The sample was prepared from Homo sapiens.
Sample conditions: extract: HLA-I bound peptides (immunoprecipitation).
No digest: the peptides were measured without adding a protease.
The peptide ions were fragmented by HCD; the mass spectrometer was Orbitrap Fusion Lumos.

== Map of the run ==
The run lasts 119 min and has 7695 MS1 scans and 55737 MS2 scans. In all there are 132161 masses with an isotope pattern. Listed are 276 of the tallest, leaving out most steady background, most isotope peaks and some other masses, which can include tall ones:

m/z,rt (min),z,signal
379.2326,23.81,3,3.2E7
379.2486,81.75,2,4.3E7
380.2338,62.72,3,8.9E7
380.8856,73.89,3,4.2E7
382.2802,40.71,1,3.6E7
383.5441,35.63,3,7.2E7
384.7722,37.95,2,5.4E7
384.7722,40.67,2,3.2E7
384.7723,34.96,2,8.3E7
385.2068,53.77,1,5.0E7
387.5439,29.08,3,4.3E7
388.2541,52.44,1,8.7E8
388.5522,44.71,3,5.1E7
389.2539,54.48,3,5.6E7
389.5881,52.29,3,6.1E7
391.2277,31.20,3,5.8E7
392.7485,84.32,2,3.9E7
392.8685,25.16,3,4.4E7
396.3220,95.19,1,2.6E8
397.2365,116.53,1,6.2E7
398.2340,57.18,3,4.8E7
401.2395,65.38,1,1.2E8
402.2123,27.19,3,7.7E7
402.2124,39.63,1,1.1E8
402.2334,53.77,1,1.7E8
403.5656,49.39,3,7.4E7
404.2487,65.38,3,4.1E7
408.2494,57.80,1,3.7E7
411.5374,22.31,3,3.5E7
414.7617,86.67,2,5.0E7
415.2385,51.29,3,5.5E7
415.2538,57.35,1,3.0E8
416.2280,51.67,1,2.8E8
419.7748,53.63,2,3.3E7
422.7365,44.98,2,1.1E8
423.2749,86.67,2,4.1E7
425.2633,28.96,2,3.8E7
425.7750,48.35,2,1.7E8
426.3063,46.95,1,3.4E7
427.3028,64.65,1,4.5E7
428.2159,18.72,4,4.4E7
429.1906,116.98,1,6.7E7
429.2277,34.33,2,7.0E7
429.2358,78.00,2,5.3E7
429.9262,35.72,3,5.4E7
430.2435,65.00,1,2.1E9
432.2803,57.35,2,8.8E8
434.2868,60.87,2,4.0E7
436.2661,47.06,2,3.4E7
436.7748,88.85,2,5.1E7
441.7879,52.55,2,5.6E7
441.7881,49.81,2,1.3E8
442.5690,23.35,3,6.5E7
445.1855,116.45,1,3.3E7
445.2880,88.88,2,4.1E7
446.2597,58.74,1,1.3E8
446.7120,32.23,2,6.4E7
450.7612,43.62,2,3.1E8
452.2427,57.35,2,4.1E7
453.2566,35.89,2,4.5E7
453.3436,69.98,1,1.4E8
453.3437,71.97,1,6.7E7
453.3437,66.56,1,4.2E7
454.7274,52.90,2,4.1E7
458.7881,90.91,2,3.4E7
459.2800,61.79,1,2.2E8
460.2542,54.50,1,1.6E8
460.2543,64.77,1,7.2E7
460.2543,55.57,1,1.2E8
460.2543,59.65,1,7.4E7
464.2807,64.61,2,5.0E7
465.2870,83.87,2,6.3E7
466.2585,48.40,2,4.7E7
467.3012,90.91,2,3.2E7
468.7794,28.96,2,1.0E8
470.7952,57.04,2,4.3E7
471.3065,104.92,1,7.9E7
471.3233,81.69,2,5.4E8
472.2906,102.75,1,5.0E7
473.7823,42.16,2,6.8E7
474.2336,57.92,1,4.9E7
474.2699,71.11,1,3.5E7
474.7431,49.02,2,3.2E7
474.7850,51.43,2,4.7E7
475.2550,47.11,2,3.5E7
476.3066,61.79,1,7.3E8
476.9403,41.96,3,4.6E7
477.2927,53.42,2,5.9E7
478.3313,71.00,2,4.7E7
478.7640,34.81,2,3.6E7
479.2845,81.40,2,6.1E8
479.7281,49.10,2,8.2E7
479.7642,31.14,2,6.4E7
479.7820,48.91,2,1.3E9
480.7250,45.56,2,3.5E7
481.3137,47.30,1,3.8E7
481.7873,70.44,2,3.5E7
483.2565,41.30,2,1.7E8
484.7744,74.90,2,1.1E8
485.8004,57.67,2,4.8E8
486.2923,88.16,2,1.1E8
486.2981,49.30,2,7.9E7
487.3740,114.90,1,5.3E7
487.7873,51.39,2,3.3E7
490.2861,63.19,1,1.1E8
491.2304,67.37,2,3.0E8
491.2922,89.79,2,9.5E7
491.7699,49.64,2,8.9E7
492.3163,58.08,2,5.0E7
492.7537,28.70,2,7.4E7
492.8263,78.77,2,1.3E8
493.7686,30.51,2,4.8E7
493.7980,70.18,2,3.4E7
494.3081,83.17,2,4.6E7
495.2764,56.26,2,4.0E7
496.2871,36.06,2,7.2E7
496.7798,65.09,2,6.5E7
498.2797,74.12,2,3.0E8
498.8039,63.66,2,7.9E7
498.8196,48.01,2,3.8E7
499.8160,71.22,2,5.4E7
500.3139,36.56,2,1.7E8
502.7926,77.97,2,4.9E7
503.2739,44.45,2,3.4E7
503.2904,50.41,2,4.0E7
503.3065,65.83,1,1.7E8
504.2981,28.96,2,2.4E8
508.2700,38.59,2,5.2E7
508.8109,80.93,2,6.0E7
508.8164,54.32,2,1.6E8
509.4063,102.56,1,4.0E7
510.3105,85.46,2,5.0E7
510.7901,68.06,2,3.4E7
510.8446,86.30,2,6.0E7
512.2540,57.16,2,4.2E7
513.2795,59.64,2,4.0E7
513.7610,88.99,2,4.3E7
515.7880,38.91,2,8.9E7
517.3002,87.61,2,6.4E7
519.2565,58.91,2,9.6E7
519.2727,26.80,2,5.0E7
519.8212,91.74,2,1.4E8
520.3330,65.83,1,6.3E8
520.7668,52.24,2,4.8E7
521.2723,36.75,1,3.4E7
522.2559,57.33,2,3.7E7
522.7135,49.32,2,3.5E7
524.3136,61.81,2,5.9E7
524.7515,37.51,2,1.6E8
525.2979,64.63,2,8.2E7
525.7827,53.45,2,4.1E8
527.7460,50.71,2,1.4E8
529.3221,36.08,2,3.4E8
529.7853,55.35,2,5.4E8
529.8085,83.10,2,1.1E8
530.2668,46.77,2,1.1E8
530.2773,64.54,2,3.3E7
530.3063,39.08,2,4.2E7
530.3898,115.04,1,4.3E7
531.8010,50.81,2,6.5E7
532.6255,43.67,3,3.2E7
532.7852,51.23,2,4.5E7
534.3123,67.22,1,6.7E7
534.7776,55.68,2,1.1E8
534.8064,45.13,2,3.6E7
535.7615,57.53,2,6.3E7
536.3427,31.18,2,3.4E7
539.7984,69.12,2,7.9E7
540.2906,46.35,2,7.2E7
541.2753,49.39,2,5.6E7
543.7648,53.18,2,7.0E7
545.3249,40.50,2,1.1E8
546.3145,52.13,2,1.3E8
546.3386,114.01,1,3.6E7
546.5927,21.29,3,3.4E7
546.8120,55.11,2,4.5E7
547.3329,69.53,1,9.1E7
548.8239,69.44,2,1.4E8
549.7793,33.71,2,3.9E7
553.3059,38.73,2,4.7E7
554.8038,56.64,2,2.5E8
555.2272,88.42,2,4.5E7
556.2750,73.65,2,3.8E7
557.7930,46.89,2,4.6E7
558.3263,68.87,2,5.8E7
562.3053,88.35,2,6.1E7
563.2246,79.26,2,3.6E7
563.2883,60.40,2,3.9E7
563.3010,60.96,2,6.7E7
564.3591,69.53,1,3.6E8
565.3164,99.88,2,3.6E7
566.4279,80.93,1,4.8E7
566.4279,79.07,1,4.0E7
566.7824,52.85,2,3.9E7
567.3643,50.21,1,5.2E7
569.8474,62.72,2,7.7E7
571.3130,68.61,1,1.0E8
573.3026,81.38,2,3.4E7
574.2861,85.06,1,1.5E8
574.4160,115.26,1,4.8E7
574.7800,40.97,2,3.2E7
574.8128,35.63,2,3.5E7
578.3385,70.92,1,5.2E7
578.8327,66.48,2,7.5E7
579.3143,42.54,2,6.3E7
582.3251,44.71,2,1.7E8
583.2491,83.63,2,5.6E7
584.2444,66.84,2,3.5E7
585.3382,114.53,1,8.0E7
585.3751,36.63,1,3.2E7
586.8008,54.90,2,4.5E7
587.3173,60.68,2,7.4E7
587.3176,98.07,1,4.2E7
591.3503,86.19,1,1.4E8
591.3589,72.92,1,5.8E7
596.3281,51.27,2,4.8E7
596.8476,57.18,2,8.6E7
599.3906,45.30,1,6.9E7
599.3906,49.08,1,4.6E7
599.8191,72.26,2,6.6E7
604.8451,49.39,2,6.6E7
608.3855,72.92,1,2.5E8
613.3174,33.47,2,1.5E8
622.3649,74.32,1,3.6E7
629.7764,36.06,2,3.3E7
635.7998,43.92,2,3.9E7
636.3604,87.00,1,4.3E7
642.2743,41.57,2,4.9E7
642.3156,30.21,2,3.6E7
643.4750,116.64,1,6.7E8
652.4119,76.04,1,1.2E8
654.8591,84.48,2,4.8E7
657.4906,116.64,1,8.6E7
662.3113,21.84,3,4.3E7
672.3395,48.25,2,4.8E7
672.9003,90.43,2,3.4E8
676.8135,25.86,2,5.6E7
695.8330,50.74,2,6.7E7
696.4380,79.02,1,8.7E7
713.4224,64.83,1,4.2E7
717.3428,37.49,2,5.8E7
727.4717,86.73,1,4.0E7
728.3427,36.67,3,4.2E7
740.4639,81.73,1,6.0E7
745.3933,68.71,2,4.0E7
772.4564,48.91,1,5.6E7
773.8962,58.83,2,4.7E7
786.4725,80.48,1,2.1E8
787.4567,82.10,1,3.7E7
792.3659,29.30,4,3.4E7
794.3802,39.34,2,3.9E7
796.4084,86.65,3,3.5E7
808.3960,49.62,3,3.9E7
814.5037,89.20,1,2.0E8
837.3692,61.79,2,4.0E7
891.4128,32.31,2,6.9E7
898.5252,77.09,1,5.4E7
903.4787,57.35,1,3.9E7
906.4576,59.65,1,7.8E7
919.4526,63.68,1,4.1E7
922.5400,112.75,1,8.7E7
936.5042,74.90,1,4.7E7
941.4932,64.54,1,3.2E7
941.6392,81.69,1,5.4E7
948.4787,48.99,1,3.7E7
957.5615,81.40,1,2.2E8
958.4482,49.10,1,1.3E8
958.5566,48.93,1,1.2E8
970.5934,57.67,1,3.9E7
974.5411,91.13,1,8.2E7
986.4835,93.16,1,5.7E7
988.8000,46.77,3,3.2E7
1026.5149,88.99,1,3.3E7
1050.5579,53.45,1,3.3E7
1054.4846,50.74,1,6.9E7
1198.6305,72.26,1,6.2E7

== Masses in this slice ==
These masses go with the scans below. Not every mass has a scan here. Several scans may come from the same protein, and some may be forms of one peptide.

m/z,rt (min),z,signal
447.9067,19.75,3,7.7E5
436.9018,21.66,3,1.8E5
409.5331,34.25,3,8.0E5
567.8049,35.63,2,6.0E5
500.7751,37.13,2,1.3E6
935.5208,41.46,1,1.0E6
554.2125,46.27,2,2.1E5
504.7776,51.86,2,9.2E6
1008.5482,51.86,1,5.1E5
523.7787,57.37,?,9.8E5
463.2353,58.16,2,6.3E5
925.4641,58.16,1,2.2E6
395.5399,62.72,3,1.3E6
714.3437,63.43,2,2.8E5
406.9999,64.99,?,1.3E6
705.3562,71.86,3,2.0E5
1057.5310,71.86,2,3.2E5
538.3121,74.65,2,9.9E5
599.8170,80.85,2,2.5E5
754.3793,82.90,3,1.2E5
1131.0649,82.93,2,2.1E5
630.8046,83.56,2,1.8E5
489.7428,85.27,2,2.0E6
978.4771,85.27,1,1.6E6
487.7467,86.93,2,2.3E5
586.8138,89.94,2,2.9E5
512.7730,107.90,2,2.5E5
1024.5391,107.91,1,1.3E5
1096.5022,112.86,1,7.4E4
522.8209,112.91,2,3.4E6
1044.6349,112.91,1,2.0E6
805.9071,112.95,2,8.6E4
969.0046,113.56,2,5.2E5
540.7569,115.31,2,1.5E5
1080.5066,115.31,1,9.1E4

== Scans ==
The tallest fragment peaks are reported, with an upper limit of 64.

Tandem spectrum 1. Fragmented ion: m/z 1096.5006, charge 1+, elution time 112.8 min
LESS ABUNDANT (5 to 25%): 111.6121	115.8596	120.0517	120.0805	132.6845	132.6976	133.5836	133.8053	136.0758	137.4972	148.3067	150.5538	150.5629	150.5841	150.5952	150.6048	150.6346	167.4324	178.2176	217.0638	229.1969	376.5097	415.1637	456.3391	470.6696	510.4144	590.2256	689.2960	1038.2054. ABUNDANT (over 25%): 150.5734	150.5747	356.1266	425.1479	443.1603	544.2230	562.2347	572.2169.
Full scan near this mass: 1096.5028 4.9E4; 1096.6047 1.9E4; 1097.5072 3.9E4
Assignments:
- b(3) +(-17.03)-QPM(+15.99), 356.1266
- b(4) +S, 443.1603
- b(5) +F, 590.2256
- b(6) +V, 689.2960
- b(4)-H2O, 425.1479
- b(5)-H2O, 572.2169
- a(4), 415.1637
- a(5), 562.2347
- imm(F), 120.0805
Possible identities:
1. (-17.03)-QPM(+15.99)SFVLEF 0.99
From: Nucleosome assembly protein 1-like 1 (NAP1L1, P55209) (or a close relative)

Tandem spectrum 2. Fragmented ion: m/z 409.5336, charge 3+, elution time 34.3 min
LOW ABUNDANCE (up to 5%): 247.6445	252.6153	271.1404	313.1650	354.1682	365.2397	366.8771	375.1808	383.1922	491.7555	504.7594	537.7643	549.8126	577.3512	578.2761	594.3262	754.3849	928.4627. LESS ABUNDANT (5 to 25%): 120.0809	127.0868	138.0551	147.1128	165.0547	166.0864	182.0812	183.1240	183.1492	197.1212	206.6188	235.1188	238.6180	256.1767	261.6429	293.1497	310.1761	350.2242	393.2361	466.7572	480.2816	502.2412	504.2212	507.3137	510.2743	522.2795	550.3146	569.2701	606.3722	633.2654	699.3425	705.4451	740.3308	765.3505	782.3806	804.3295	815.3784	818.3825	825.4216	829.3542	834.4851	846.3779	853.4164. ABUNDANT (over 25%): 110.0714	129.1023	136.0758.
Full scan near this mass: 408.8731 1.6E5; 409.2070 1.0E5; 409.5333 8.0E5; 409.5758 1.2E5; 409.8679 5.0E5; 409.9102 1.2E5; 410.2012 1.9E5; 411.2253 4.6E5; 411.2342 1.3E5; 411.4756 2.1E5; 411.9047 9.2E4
Assignments:
- y(1) +Y, 182.0812
- y(2) +K, 310.1761
- y(4) +GL, 480.2816
- y(5) +N, 594.3262
- y(8)^2 +REE, 504.7594
- y(9)^2 +M(+15.99), 578.2761
- b(3) +AM(+15.99)R, 375.1808
- b(4) +E, 504.2212
- b(4)^2, 252.6153
- b(5) +E, 633.2654
- b(7) +NG, 804.3295
- y(2)-NH3, 293.1497
- y(9)-H2O^2, 569.2701
- b(7)-CH4SO, 740.3308
- b(8)-CH4SO, 853.4164
- imm(Y), 136.0758
Possible identities:
1. AM(+15.99)REENGLKY 0.99
From: Glutamine synthetase (GLUL, P15104)

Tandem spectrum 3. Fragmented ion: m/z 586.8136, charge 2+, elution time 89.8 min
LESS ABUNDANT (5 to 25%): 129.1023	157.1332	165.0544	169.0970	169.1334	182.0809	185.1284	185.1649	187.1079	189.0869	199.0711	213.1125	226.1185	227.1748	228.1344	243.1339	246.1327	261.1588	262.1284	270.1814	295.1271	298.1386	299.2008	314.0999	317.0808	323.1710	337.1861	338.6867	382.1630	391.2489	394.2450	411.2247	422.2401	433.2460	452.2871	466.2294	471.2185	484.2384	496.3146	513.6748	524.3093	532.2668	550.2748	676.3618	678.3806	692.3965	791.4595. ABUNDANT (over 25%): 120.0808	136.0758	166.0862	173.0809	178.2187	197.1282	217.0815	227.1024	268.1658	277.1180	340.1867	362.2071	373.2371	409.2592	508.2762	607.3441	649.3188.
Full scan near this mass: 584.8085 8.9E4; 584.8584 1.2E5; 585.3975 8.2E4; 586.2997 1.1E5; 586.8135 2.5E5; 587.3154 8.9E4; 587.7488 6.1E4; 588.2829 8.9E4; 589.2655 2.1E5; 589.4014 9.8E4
Assignments:
- y(1) +F, 166.0862
- y(2) +E, 295.1271
- y(3) +S, 382.1630
- y(6) +PAV, 649.3188
- b(2) +LA, 185.1284
- b(4) +PE, 411.2247
- b(5) +L, 524.3093
- b(7) +PA, 692.3965
- b(8) +V, 791.4595
- y(2)-H2O, 277.1180
- a(2), 157.1332
- a(5), 496.3146
- PAV internal, 268.1658
- APE internal, 298.1386
- PEL internal, 340.1867
- PAVSE internal, 484.2384
- PELPA internal, 508.2762
- PELPAV internal, 607.3441
- imm(F), 120.0808
Possible identities:
1. LAPELPAVSEF 0.99
From: Trifunctional enzyme subunit beta, mitochondrial (HADHB, P55084)

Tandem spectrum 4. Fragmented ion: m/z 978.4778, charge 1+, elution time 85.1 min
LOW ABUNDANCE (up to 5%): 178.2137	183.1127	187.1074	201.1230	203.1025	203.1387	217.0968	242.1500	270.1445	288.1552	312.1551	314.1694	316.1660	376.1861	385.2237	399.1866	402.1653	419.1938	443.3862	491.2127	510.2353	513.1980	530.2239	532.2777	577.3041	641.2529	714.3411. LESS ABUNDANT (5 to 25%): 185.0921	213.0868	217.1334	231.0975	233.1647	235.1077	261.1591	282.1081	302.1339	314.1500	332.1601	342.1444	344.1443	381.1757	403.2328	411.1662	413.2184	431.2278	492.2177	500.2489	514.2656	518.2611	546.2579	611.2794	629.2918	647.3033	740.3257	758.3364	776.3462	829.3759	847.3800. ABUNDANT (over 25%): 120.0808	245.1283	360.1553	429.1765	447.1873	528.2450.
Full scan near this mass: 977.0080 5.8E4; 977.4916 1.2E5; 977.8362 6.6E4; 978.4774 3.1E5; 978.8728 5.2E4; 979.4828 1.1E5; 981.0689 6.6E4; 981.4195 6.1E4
Assignments:
- y(2) +AL, 203.1387
- b(2) +DP, 213.0868
- b(3) +F, 360.1553
- b(4) +S, 447.1873
- b(5) +V, 546.2579
- b(6) +T, 647.3033
- b(7) +E, 776.3462
- b(8) +A, 847.3800
- y(3)-H2O, 314.1694
- b(4)-H2O, 429.1765
- b(5)-H2O, 528.2450
- b(6)-H2O, 629.2918
- b(7)-H2O, 758.3364
- b(8)-H2O, 829.3759
- a(2), 185.0921
- a(3), 332.1601
- a(4), 419.1938
- a(5), 518.2611
- VT-H2O internal, 183.1127
- SV internal, 187.1074
- VT internal, 201.1230
- TE-CO internal, 203.1025
- FS-H2O internal, 217.0968
- PF-CO internal, 217.1334
- TE internal, 231.0975
- FS internal, 235.1077
- PF internal, 245.1283
- SVT-H2O internal, 270.1445
- SVT internal, 288.1552
- TEA internal, 302.1339
- PFSV internal, 431.2278
- PFSVT internal, 532.2777
- imm(F), 120.0808
Possible identities:
1. DPFSVTEAL 0.99
From: Glutamine synthetase (GLUL, P15104)

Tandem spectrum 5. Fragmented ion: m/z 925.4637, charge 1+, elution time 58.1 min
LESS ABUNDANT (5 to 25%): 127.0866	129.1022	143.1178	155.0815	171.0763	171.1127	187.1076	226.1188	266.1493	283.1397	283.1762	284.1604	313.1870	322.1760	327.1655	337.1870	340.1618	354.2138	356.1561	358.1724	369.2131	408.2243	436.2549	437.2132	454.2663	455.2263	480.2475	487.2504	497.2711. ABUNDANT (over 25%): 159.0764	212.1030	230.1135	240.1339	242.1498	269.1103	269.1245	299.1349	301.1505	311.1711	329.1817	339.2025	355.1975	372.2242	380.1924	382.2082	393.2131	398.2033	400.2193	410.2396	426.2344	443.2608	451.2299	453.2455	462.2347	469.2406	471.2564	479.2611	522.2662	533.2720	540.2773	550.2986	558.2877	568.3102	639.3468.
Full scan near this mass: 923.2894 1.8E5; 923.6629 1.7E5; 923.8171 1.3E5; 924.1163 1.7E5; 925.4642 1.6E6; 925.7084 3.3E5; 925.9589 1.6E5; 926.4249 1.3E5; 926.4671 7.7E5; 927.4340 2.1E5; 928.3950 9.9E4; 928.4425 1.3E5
Assignments:
- y(2) +SY, 269.1103
- b(2) +GL, 171.1127
- b(3) +A, 242.1498
- b(4) +S, 329.1817
- b(5) +A, 400.2193
- b(6) +A, 471.2564
- b(7) +S, 558.2877
- b(5)-H2O, 382.2082
- b(6)-H2O, 453.2455
- b(7)-H2O, 540.2773
- b(8)-H2O, 639.3468
- a(2), 143.1178
- a(5), 372.2242
- a(6), 443.2608
- ASA-H2O internal, 212.1030
- ASA internal, 230.1135
- ASAA internal, 301.1505
Possible identities:
1. GLASAASVSY 0.99
From: Solute carrier family 22 member 7 (SLC22A7, Q9Y694)

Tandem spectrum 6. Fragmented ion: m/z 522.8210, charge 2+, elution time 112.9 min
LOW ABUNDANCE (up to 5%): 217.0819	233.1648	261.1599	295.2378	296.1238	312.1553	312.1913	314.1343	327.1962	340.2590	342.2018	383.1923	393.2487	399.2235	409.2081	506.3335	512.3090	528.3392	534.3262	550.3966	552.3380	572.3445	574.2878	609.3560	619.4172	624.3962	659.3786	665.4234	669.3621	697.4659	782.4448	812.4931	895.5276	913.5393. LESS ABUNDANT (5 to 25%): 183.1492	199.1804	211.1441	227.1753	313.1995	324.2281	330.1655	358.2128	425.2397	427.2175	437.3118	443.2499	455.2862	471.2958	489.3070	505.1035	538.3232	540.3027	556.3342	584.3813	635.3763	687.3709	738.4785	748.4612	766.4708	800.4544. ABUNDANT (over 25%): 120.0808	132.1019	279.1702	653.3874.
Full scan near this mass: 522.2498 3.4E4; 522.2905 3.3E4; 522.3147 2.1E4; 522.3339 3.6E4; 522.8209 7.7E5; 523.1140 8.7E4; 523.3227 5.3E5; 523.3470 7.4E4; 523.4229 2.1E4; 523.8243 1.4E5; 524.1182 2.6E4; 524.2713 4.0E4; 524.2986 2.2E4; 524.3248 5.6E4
Assignments:
- y(1) +L, 132.1019
- y(2) +F, 279.1702
- y(4) +PL, 489.3070
- b(2) +IL, 227.1753
- b(3) +L, 340.2590
- b(4) +D, 455.2862
- b(5) +T, 556.3342
- b(6) +P, 653.3874
- b(7) +L, 766.4708
- b(8) +F, 913.5393
- y(2)-H2O, 261.1599
- y(4)-H2O, 471.2958
- y(5)-H2O, 572.3445
- y(6)-H2O, 687.3709
- y(7)-H2O, 800.4544
- b(5)-H2O, 538.3232
- b(6)-H2O, 635.3763
- b(7)-H2O, 748.4612
- b(8)-H2O, 895.5276
- a(2), 199.1804
- a(5), 528.3392
- a(7), 738.4785
- PL-CO internal, 183.1492
- PL internal, 211.1441
- DT internal, 217.0819
- DTP-H2O internal, 296.1238
- LDT-H2O internal, 312.1553
- TPL internal, 312.1913
- DTP internal, 314.1343
- LDT internal, 330.1655
- LLD internal, 342.2018
- PLF internal, 358.2128
- LDTP internal, 427.2175
- LLDT internal, 443.2499
- imm(F), 120.0808
Possible identities:
1. ILLDTPLFL 0.99
From: Serine hydrolase-like protein 2 (SERHL2, Q9H4I8) (or a close relative)

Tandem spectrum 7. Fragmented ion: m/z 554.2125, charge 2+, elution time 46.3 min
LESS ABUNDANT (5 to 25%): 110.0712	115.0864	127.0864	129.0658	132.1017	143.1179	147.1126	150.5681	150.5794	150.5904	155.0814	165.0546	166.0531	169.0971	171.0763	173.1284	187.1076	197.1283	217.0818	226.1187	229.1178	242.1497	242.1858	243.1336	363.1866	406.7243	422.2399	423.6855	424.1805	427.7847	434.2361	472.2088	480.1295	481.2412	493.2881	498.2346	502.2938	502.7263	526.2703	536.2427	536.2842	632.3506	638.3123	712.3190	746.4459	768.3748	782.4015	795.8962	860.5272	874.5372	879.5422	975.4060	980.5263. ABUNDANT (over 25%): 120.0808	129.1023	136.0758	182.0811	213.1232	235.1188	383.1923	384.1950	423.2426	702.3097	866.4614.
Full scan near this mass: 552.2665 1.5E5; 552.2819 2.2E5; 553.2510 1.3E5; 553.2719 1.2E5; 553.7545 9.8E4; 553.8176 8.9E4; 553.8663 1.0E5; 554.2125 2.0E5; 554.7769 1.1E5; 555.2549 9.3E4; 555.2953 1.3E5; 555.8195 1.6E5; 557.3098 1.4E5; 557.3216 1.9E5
Assignments: no assignments
Possible identities: no peptide assigned

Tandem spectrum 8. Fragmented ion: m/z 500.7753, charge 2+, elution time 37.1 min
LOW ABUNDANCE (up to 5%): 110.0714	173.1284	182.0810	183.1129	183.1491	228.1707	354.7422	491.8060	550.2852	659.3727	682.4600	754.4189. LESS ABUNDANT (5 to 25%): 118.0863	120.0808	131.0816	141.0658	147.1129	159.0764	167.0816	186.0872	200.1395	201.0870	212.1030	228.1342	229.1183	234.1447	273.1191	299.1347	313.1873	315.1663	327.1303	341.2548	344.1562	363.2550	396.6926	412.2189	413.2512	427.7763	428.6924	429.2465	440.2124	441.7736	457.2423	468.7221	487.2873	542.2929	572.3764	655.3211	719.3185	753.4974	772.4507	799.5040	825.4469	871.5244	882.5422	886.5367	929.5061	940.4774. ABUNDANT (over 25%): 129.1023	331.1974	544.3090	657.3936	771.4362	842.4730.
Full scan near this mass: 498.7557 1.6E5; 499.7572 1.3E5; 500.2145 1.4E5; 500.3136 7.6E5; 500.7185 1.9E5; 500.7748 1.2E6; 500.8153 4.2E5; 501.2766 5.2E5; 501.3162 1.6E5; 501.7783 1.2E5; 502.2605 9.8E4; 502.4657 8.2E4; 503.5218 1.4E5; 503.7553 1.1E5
Assignments:
- y(1) +K, 147.1129
- y(2) +S, 234.1447
- y(3) +P, 331.1974
- y(5) +GV, 487.2873
- y(6) +G, 544.3090
- y(7) +L, 657.3936
- y(8) +N, 771.4362
- y(9) +A, 842.4730
- y(10) +S, 929.5061
- b(2) +AS, 159.0764
- b(4) +AN, 344.1562
- b(5) +L, 457.2423
- y(1)-H2O, 129.1023
- y(3)-H2O, 313.1873
- y(9)-NH3, 825.4469
- b(2)-H2O, 141.0658
- b(3)-H2O, 212.1030
- b(4)-NH3, 327.1303
- b(5)-NH3, 440.2124
- a(2), 131.0816
- a(5), 429.2465
- AN internal, 186.0872
- NL-CO internal, 200.1395
- NL internal, 228.1342
- SAN internal, 273.1191
Possible identities:
1. ASANLGGVPSK 0.99
From: Thioredoxin reductase-like selenoprotein T (SELENOT, P62341)
Looks chimeric with: KVIKNVAEV/2 at m/z 500.31, with y(1) 118.0863, b(2) 228.1707, b(3) 341.2548, y(6) 659.3727, b(6) 682.4600, b(7) 753.4974, y(8) 871.5244, b(8) 882.5422

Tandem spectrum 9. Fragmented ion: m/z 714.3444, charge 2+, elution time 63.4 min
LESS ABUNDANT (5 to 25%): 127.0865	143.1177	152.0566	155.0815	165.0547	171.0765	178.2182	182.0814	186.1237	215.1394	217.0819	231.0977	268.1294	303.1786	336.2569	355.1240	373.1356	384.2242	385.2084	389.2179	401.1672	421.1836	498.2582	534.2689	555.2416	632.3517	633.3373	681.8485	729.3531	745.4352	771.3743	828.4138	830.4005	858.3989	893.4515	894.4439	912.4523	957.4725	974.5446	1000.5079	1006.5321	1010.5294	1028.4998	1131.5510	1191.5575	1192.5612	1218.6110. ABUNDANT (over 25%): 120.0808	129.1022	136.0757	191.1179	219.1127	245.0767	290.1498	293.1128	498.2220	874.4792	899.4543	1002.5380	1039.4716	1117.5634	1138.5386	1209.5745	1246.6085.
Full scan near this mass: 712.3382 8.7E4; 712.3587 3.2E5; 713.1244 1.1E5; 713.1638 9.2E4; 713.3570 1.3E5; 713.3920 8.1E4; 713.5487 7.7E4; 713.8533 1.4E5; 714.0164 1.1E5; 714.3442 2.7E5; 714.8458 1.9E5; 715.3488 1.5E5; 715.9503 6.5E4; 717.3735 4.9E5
Assignments:
- y(1) +Y, 182.0814
- y(8), 1039.4716
- y(9) +V, 1138.5386
- y(10) +A, 1209.5745
- b(2) +AF, 219.1127
- b(3) +A, 290.1498
- b(4) +V, 389.2179
- b(6) +SR, 632.3517
- b(7) +L, 745.4352
- b(8) +E, 874.4792
- b(9) +Q, 1002.5380
- b(10) +D, 1117.5634
- b(11) +E, 1246.6085
- y(2)-H2O, 293.1128
- y(10)-H2O, 1191.5575
- a(2), 191.1179
- a(9), 974.5446
- a(11), 1218.6110
- DE-CO internal, 217.0819
- DE internal, 245.0767
- EQD-H2O internal, 355.1240
- EQD internal, 373.1356
- imm(F), 120.0808
- imm(Y), 136.0757
- y(10)-H2O+i, 1192.5612
Possible identities:
1. AFAVSRLEQDEY 0.99
From: Trifunctional enzyme subunit beta, mitochondrial (HADHB, P55084)

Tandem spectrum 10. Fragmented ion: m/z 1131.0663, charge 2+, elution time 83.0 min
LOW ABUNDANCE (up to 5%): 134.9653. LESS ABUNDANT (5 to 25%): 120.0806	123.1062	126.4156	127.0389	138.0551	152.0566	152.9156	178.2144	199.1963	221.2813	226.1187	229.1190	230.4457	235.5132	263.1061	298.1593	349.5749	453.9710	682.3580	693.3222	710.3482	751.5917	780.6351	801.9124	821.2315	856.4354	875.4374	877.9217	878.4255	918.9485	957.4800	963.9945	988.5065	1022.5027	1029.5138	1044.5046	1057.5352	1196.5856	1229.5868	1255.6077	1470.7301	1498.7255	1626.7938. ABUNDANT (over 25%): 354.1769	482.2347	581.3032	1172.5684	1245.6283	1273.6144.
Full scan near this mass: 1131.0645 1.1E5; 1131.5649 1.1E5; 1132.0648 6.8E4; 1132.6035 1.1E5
Assignments:
- y(8), 988.5065
- b(7), 856.4354
- b(8) +T, 957.4800
- b(9) +S, 1044.5046
- b(10) +Q, 1172.5684
- b(11) +T, 1273.6144
- b(13) +PQ, 1498.7255
- b(14) +Q, 1626.7938
- b(15)^2 +Q, 877.9217
- b(11)-H2O, 1255.6077
- b(16)-NH3^2, 918.9485
- a(13), 1470.7301
- PQQ internal, 354.1769
- PQQQ internal, 482.2347
- PQQQV internal, 581.3032
- PQQQVE internal, 710.3482
- imm(F), 120.0806
- b(15)^2+i, 878.4255
Possible identities:
1. SEPWRLSTSQTPQQQVELF 0.90
From: Carnitine O-palmitoyltransferase 1, liver isoform (CPT1A, P50416)

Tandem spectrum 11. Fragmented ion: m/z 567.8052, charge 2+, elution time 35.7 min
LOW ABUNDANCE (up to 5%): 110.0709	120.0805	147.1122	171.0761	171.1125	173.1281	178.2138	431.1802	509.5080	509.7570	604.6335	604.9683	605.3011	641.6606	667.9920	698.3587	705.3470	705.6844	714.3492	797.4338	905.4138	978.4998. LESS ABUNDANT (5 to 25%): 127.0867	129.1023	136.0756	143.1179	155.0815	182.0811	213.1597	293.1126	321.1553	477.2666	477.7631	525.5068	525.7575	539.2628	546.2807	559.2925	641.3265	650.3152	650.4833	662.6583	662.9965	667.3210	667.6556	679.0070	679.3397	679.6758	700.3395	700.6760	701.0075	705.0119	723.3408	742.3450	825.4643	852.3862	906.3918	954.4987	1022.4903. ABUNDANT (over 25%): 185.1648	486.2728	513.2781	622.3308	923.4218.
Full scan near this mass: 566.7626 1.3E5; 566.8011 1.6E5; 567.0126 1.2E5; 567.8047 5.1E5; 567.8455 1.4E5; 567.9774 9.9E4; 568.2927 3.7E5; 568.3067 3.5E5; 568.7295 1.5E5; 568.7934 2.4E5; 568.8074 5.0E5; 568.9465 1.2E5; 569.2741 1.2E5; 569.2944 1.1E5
Assignments:
- y(1) +Y, 182.0811
- y(5), 622.3308
- y(8) +IQD, 978.4998
- b(4), 513.2781
- b(6) +QG, 698.3587
- b(7) +V, 797.4338
- b(8)^2 +R, 477.2666
- y(2)-NH3, 321.1553
- y(5)-NH3, 605.3011
- prec-NH3^2, 559.2925
- imm(Y), 136.0756
Possible identities:
1. RIQDQGVRY 0.99
From: Zinc finger protein ZPR1 (ZPR1, O75312)

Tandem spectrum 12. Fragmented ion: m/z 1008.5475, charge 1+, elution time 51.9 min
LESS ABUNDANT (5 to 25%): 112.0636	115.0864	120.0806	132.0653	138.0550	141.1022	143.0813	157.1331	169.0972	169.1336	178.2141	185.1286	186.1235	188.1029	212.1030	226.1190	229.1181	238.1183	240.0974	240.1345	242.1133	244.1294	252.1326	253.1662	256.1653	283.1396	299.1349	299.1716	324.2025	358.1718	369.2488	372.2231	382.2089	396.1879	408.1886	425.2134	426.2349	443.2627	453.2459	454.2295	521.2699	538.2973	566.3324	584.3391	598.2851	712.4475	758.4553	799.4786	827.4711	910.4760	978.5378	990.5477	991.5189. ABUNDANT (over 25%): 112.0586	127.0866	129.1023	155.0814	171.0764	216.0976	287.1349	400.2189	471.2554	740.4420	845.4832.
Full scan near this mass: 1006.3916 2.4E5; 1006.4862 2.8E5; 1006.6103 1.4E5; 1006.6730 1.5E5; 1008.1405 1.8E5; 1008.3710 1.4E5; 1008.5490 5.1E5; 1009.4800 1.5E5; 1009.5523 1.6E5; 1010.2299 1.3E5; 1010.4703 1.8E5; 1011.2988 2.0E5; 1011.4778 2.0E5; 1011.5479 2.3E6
Assignments:
- y(3) +RSY, 425.2134
- y(4) +I, 538.2973
- b(2) +SQ, 216.0976
- b(3) +A, 287.1349
- b(4) +L, 400.2189
- b(5) +A, 471.2554
- b(6) +I, 584.3391
- b(7) +R, 740.4420
- b(8) +S, 827.4711
- y(4)-NH3, 521.2699
- b(4)-H2O, 382.2089
- b(5)-H2O, 453.2459
- b(5)-NH3, 454.2295
- b(6)-H2O, 566.3324
- a(2), 188.1029
- a(4), 372.2231
- a(5), 443.2627
- a(7), 712.4475
- a(8), 799.4786
- prec-NH3, 991.5189
- ALA internal, 256.1653
- ALAI internal, 369.2488
Possible identities:
1. SQALAIRSY 0.99
From: Mitochondrial carrier homolog 1 (MTCH1, Q9NZJ7)

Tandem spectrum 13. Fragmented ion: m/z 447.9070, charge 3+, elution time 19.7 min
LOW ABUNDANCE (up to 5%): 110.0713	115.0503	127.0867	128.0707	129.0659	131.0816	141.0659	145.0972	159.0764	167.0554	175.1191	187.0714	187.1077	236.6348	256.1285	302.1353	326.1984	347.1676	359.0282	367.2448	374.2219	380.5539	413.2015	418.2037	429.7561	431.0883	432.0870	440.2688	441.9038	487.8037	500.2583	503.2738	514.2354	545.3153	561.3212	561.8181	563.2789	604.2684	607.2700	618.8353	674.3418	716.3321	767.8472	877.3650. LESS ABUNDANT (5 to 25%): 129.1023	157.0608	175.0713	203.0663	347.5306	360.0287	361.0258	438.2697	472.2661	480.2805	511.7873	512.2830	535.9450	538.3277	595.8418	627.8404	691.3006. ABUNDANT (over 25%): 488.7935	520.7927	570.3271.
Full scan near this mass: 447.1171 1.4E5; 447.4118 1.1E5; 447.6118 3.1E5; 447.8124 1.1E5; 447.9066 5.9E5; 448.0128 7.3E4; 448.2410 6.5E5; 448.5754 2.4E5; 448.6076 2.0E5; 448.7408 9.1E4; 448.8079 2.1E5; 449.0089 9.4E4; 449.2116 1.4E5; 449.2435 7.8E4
Assignments:
- y(5), 674.3418
- y(7)^2 +IR, 472.2661
- y(8)^2 +P, 520.7927
- y(8)^3, 347.5306
- y(9)^2 +V, 570.3271
- y(9)^3, 380.5539
- y(10)^2 +D, 627.8404
- b(2) +SD, 203.0663
- b(3) +V, 302.1353
- y(7)-CH4SO^2, 440.2688
- y(8)-CH4SO^2, 488.7935
- y(8)-H2O^2, 511.7873
- y(8)-NH3^2, 512.2830
- y(9)-CH4SO^2, 538.3277
- y(9)-H2O^2, 561.3212
- y(9)-NH3^2, 561.8181
- y(10)-CH4SO^2, 595.8418
- y(10)-H2O^2, 618.8353
- a(2), 175.0713
- prec-H2O^3, 441.9038
- PIR internal, 367.2448
- imm(H), 110.0713
Possible identities:
1. SDVPIRHSRKM(+15.99) 0.99
From: Trifunctional enzyme subunit beta, mitochondrial (HADHB, P55084)

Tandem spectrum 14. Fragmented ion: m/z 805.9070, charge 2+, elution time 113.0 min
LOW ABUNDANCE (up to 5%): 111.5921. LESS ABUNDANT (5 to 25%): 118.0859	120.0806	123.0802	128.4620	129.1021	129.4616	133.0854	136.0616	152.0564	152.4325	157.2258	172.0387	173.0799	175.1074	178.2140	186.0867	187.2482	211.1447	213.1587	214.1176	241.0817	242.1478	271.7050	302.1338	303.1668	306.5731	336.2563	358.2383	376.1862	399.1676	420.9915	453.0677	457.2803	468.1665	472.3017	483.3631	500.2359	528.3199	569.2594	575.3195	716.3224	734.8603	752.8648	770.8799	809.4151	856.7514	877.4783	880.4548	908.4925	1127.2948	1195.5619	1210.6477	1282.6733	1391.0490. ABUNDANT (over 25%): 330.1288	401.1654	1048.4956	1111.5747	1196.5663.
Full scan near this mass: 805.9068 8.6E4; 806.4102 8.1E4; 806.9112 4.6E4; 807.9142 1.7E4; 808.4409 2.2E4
Assignments:
- y(1) +V, 118.0859
- y(2) +G, 175.1074
- y(4) +AG, 303.1668
- y(9), 877.4783
- y(11) +SF, 1111.5747
- y(12) +V, 1210.6477
- b(3) +(+42.01)-TDA, 330.1288
- b(4) +A, 401.1654
- b(5) +V, 500.2359
- b(10), 1048.4956
- b(11) +F, 1195.5619
- y(3)-H2O, 214.1176
- b(2)-H2O, 241.0817
- b(6)-H2O, 569.2594
- b(7)-H2O, 716.3224
- a(3), 302.1338
- AGG internal, 186.0867
- AAV internal, 242.1478
- DFL internal, 376.1862
- imm(F), 120.0806
- b(11)+i, 1196.5663
Possible identities:
1. (+42.01)-TDAAVSFAKDFLAGGV 0.99
From: ADP/ATP translocase 2 (SLC25A5, P05141)

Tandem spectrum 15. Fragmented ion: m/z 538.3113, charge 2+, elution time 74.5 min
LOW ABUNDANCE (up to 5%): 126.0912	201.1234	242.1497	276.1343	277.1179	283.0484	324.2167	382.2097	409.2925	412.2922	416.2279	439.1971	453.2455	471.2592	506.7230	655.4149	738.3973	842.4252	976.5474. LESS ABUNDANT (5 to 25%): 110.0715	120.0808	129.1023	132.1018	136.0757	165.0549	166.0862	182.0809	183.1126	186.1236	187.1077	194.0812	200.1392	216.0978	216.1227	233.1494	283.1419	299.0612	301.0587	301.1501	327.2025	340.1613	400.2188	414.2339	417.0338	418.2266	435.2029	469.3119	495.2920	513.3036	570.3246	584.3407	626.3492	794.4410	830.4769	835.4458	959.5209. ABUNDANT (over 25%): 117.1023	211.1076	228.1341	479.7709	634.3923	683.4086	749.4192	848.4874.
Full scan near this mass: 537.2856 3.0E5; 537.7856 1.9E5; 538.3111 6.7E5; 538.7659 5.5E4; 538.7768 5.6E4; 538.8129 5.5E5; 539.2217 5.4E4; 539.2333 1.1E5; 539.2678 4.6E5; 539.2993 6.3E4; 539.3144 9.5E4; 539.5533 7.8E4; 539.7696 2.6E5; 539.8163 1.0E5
Assignments:
- y(1) +F, 166.0862
- y(6), 634.3923
- y(7) +D, 749.4192
- y(8) +V, 848.4874
- y(9) +Q, 976.5474
- b(2) +VQ, 228.1341
- b(3) +V, 327.2025
- y(8)-H2O, 830.4769
- y(9)-NH3, 959.5209
- y(9)-H2O^2, 479.7709
- b(2)-NH3, 211.1076
- a(2), 200.1392
- GK internal, 186.1236
- DGK internal, 301.1501
- VDGK internal, 400.2188
- KIGL internal, 412.2922
- DGKI internal, 414.2339
- imm(F), 120.0808
Possible identities:
1. VQVDGKIGLF 0.99
From: Mitochondrial carrier homolog 1 (MTCH1, Q9NZJ7)

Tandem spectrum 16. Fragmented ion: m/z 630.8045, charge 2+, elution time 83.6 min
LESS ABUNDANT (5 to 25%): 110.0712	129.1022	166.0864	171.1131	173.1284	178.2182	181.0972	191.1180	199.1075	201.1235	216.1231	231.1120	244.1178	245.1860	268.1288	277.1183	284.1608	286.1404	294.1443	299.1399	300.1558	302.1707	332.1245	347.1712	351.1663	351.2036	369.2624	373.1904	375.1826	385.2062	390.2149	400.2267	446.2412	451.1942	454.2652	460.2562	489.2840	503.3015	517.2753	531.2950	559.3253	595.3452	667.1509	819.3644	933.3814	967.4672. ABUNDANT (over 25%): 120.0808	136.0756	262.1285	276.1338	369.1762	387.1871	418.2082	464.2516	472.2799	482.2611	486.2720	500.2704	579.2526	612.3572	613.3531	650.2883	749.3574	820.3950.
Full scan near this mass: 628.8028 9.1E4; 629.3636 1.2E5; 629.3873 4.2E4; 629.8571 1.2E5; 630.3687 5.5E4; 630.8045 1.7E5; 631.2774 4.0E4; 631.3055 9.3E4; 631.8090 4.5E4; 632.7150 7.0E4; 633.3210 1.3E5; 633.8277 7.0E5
Assignments:
- y(1) +F, 166.0864
- y(2) +Q, 294.1443
- b(4), 451.1942
- b(5) +Q, 579.2526
- b(6) +A, 650.2883
- b(7) +V, 749.3574
- b(7)^2, 375.1826
- b(8) +A, 820.3950
- b(9) +F, 967.4672
- y(2)-H2O, 276.1338
- y(2)-NH3, 277.1183
- a(3), 286.1404
- AFQ internal, 347.1712
- VAFQ internal, 446.2412
- imm(H), 110.0712
- imm(F), 120.0808
Possible identities:
1. (+42.01)-AEAHQAVAFQF 0.99
From: Carnitine O-palmitoyltransferase 1, liver isoform (CPT1A, P50416) (or a close relative)

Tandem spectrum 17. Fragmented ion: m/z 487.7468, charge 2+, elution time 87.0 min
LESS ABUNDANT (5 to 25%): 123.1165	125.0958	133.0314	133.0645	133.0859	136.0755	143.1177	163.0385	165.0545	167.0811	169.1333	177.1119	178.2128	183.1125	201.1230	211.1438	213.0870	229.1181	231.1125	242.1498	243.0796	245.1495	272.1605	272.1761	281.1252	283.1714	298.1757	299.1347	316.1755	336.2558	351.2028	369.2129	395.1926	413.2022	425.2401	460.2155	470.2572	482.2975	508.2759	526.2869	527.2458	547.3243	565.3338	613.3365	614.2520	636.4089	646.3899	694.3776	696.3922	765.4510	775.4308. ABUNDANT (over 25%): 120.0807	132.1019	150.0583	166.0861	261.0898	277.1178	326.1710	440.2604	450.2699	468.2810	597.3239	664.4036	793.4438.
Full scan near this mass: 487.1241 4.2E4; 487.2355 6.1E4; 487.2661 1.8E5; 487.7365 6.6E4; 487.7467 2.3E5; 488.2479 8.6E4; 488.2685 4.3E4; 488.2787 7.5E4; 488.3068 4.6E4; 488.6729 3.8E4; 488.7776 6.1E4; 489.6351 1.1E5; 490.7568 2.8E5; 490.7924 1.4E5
Assignments:
- y(1) +M, 150.0583
- b(2) +DP, 213.0870
- b(3) +I, 326.1710
- b(4) +S, 413.2022
- b(5) +L, 526.2869
- b(6) +A, 597.3239
- b(7) +V, 696.3922
- y(2)-H2O, 261.0898
- b(4)-H2O, 395.1926
- b(5)-H2O, 508.2759
- a(3), 298.1757
- SLA internal, 272.1605
- PISLA internal, 482.2975
Possible identities:
1. DPISLAVEM 0.99
From: Homeobox-containing protein 1 (HMBOX1, Q6NT76)

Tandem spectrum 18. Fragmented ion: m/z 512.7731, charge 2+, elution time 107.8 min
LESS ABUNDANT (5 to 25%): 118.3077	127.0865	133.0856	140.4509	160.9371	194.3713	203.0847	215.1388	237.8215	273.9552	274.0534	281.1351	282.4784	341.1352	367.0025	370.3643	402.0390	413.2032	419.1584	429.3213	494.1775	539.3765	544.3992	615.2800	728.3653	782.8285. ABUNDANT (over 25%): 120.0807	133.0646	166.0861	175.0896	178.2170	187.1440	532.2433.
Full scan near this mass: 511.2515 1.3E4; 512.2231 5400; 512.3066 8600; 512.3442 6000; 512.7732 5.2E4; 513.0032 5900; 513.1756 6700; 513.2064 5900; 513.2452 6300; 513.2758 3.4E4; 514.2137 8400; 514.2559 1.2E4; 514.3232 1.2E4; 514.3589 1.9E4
Assignments:
- y(1) +F, 166.0861
- b(2) +AM, 203.0847
- b(4) +TD, 419.1584
- b(5) +I, 532.2433
- b(7)-H2O, 728.3653
- a(2), 175.0896
- IT-CO internal, 187.1440
- IT internal, 215.1388
- imm(F), 120.0807
Possible identities:
1. AMTDIITLF 0.95
From: Carnitine O-palmitoyltransferase 1, liver isoform (CPT1A, P50416)

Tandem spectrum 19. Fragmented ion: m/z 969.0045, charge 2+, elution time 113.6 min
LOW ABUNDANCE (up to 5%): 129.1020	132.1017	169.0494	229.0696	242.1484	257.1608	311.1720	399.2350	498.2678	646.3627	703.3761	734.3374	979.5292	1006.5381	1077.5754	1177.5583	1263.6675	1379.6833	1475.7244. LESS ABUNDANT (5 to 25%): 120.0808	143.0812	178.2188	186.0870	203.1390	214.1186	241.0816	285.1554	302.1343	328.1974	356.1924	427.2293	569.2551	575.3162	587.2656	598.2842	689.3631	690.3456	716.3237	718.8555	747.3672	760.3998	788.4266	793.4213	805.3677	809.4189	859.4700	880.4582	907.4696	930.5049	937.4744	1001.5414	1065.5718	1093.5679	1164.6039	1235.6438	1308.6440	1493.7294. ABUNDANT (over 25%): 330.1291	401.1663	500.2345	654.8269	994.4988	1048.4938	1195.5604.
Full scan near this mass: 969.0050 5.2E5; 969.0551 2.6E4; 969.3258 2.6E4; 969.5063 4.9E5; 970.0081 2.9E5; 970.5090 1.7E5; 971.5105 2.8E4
Compared with scan 14, this peptide measures about 326.19 Da heavier. Shared peaks include scan 14's b(3), b(4), b(5), b(10) and b(11).
Assignments:
- y(1) +I, 132.1017
- y(2) +A, 203.1390
- b(3) +(+42.01)-TDA, 330.1291
- b(4) +A, 401.1663
- b(5) +V, 500.2345
- b(6) +S, 587.2656
- b(7) +F, 734.3374
- b(8) +A, 805.3677
- b(10) +KD, 1048.4938
- b(11) +F, 1195.5604
- b(11)^2, 598.2842
- b(12) +L, 1308.6440
- b(12)^2, 654.8269
- b(13) +A, 1379.6833
- b(13)^2, 690.3456
- b(14)^2 +G, 718.8555
- b(15) +G, 1493.7294
- b(15)^2, 747.3672
- b(2)-H2O, 241.0816
- b(6)-H2O, 569.2551
- b(7)-H2O, 716.3237
- b(11)-H2O, 1177.5583
- b(15)-H2O, 1475.7244
- a(3), 302.1343
- AA internal, 143.0812
- AGG internal, 186.0870
- GGV internal, 214.1186
- AAV internal, 242.1484
- AGGV internal, 285.1554
- imm(F), 120.0808
Possible identities:
1. (+42.01)-TDAAVSFAKDFLAGGVAAAI 0.99
From: ADP/ATP translocase 2 (SLC25A5, P05141)

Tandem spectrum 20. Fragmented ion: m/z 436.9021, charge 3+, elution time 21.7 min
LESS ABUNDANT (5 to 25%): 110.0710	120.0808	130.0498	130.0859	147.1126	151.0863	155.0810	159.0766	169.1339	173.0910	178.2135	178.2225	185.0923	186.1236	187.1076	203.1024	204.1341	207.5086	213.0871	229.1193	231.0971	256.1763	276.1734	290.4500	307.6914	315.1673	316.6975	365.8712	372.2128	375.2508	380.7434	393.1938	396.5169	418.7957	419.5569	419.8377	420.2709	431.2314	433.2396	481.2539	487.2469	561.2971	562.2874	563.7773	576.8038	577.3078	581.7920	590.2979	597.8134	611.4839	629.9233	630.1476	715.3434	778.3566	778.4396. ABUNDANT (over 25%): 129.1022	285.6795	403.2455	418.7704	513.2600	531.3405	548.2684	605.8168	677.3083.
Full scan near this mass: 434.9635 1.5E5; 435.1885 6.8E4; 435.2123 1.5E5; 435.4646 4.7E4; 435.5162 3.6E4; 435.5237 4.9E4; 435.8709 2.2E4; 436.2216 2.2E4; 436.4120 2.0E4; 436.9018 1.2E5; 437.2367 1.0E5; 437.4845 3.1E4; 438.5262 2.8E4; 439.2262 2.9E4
Assignments:
- y(1) +K, 147.1126
- y(2) +G, 204.1341
- y(4) +TQ, 433.2396
- y(5) +D, 548.2684
- y(6) +E, 677.3083
- y(7) +T, 778.3566
- y(10)^2 +VFK, 576.8038
- b(2) +RV, 256.1763
- b(3) +F, 403.2455
- b(4) +K, 531.3405
- b(5)^2 +T, 316.6975
- b(10)^2, 581.7920
- y(1)-H2O, 129.1022
- y(1)-NH3, 130.0859
- y(2)-H2O, 186.1236
- y(2)-NH3, 187.1076
- y(3)-NH3, 315.1673
- b(2)-NH3^2, 120.0808
- b(5)-H2O^2, 307.6914
- b(6)-H2O^2, 372.2128
- a(3), 375.2508
Possible identities:
1. RVFKTEDTQGK 0.99
From: Kinase D-interacting substrate of 220 kDa (KIDINS220, Q9ULH0)

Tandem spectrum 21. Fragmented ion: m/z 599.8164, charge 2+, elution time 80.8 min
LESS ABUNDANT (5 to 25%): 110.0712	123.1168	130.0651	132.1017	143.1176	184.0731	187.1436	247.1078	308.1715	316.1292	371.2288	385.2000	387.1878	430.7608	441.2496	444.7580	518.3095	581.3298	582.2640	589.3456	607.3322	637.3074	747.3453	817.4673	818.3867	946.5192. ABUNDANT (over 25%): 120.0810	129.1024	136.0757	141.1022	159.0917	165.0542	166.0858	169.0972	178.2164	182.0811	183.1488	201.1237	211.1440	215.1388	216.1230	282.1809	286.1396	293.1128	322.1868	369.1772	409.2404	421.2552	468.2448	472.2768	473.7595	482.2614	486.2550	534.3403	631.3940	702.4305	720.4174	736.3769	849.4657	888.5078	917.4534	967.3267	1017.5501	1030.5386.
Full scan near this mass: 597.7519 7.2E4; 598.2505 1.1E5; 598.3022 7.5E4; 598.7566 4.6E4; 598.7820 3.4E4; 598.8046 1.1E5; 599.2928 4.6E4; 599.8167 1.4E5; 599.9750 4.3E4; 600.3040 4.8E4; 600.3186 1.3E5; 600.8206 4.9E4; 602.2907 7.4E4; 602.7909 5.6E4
Assignments:
- y(1) +Y, 182.0811
- y(5), 747.3453
- y(6) +A, 818.3867
- y(7) +V, 917.4534
- y(8) +I, 1030.5386
- b(2) +AP, 169.0972
- b(3) +I, 282.1809
- b(6) +VAH, 589.3456
- b(7) +L, 702.4305
- b(8) +W, 888.5078
- b(8)^2, 444.7580
- b(9) +E, 1017.5501
- y(2)-H2O, 293.1128
- a(2), 141.1022
- VAH internal, 308.1715
- AHL internal, 322.1868
- IVAH internal, 421.2552
- PIVAH internal, 518.3095
- PIVAHL internal, 631.3940
- imm(H), 110.0712
- imm(Y), 136.0757
- imm(W), 159.0917
Possible identities:
1. APIVAHLWEY 0.99
From: Carnitine O-palmitoyltransferase 1, liver isoform (CPT1A, P50416)

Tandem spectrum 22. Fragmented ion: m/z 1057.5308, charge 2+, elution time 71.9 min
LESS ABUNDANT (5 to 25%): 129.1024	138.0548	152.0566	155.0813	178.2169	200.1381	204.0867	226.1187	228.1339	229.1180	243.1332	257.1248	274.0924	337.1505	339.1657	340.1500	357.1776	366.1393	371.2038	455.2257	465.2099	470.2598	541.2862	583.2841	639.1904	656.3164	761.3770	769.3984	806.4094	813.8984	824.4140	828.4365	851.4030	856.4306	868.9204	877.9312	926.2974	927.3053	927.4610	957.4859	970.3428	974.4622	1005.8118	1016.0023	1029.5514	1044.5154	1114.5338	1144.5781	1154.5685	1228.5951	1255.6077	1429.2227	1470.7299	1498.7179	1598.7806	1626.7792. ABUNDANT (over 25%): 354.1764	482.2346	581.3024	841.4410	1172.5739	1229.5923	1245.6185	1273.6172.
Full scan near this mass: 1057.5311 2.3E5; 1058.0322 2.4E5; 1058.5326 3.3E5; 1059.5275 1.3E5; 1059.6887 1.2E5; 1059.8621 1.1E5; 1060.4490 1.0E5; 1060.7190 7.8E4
Against scan 10, the neutral mass is about 147.07 Da lighter. The peaks in common include scan 10's b(7), b(8), b(9), b(10), b(11), b(13), b(14) and b(15)^2. Moved by the same mass: scan 10's y(8) to 841.4410 (y(7) here).
Assignments:
- y(7), 841.4410
- b(5), 656.3164
- b(6) +L, 769.3984
- b(7) +S, 856.4306
- b(8) +T, 957.4859
- b(9) +S, 1044.5154
- b(10) +Q, 1172.5739
- b(11) +T, 1273.6172
- b(13) +PQ, 1498.7179
- b(14) +Q, 1626.7792
- b(14)^2, 813.8984
- b(15)^2 +Q, 877.9312
- b(16)^2 +V, 927.4610
- y(2)-H2O, 243.1332
- y(4)-H2O, 470.2598
- y(7)-NH3, 824.4140
- b(10)-H2O, 1154.5685
- b(11)-H2O, 1255.6077
- b(15)-H2O^2, 868.9204
- a(7), 828.4365
- a(10), 1144.5781
- a(11), 1245.6185
- a(13), 1470.7299
- QV-CO internal, 200.1381
- PQ internal, 226.1187
- QV internal, 228.1339
- VE internal, 229.1180
- QQ internal, 257.1248
- QVE-H2O internal, 339.1657
- PQQ internal, 354.1764
- QVE internal, 357.1776
- QTPQ internal, 455.2257
- PQQQ internal, 482.2346
- PQQQV internal, 581.3024
Possible identities:
1. SEPWRLSTSQTPQQQVEL 0.99
From: Carnitine O-palmitoyltransferase 1, liver isoform (CPT1A, P50416)

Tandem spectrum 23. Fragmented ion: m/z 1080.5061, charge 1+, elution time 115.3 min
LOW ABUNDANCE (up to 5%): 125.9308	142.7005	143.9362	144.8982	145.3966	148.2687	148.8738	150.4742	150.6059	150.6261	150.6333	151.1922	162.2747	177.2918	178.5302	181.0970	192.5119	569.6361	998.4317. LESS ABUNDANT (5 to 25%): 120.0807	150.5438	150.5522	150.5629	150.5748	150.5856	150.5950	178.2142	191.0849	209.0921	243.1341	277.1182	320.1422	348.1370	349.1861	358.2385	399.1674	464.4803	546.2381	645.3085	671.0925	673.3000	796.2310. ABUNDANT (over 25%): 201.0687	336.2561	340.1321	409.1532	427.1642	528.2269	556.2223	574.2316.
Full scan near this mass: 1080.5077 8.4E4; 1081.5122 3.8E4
Against scan 1, this peptide measures about 15.99 Da lighter. Shifted by that mass: scan 1's b(3) to 340.1321, b(4) to 427.1642, b(5) to 574.2316, b(6) to 673.3000.
Assignments:
- b(2) +(-17.03)-QP, 209.0921
- b(3) +M, 340.1321
- b(4) +S, 427.1642
- b(5) +F, 574.2316
- b(6) +V, 673.3000
- y(2)-H2O, 277.1182
- b(4)-H2O, 409.1532
- b(5)-H2O, 556.2223
- a(2), 181.0970
- a(4), 399.1674
- a(5), 546.2381
- a(6), 645.3085
- LE internal, 243.1341
- imm(F), 120.0807
Possible identities:
1. (-17.03)-QPMSFVLEF 0.99
From: Nucleosome assembly protein 1-like 1 (NAP1L1, P55209) (or a close relative)

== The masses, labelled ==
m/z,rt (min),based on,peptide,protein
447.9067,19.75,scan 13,SDVPIRHSRKM(+15.99),HADHB
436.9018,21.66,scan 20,RVFKTEDTQGK,KIDINS220
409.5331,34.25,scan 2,AM(+15.99)REENGLKY,GLUL
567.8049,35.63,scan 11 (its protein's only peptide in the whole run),RIQDQGVRY,ZPR1 (rests on one peptide)
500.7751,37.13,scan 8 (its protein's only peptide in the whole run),ASANLGGVPSK,SELENOT (rests on one peptide)
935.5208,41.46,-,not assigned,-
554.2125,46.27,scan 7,not assigned,-
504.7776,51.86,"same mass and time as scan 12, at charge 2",SQALAIRSY,MTCH1
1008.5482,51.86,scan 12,SQALAIRSY,MTCH1
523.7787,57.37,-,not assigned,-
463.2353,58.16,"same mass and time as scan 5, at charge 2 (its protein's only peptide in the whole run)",GLASAASVSY,SLC22A7 (rests on one peptide)
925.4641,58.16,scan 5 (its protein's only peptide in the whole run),GLASAASVSY,SLC22A7 (rests on one peptide)
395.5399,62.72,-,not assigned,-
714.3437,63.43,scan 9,AFAVSRLEQDEY,HADHB
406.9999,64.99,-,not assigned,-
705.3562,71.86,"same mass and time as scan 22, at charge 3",SEPWRLSTSQTPQQQVEL,CPT1A
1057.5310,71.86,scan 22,SEPWRLSTSQTPQQQVEL,CPT1A
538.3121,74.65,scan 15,VQVDGKIGLF,MTCH1
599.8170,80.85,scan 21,APIVAHLWEY,CPT1A
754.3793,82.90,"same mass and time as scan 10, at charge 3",SEPWRLSTSQTPQQQVELF,CPT1A
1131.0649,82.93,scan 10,SEPWRLSTSQTPQQQVELF,CPT1A
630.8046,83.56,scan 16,(+42.01)-AEAHQAVAFQF,CPT1A (or a close relative)
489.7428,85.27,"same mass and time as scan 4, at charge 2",DPFSVTEAL,GLUL
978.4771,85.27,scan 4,DPFSVTEAL,GLUL
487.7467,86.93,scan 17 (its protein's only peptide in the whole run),DPISLAVEM,HMBOX1 (rests on one peptide)
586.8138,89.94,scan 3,LAPELPAVSEF,HADHB
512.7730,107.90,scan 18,AMTDIITLF,CPT1A
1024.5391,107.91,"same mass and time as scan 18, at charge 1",AMTDIITLF,CPT1A
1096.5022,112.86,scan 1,(-17.03)-QPM(+15.99)SFVLEF,NAP1L1 (or a close relative)
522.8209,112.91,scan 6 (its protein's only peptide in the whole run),ILLDTPLFL,SERHL2 (or a close relative) (rests on one peptide)
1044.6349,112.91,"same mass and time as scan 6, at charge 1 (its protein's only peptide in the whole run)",ILLDTPLFL,SERHL2 (or a close relative) (rests on one peptide)
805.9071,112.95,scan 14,(+42.01)-TDAAVSFAKDFLAGGV,SLC25A5
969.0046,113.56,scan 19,(+42.01)-TDAAVSFAKDFLAGGVAAAI,SLC25A5
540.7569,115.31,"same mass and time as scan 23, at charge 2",(-17.03)-QPMSFVLEF,NAP1L1 (or a close relative)
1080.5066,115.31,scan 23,(-17.03)-QPMSFVLEF,NAP1L1 (or a close relative)

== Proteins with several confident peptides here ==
- Scans 2 and 4: 2 peptides of Glutamine synthetase (GLUL, P15104). These scans cover residues 260-269 and 347-355 of its 373 residues.
- Scans 3, 9 and 13: 3 peptides of Trifunctional enzyme subunit beta, mitochondrial (HADHB, P55084). These scans cover residues 169-179, 207-217 and 233-244 of its 474 residues.
- Scans 10, 16, 18, 21 and 22: 5 peptides of Carnitine O-palmitoyltransferase 1, liver isoform (CPT1A, P50416). These scans cover residues 2-12, 478-487, 679-697 and 757-765 of its 773 residues. 1 of the peptides could also come from a close relative.
- Scans 12 and 15: 2 peptides of Mitochondrial carrier homolog 1 (MTCH1, Q9NZJ7). These scans cover residues 140-149 and 304-312 of its 389 residues.
- Scans 14 and 19: 2 peptides of ADP/ATP translocase 2 (SLC25A5, P05141). These scans cover residues 2-21 of its 298 residues.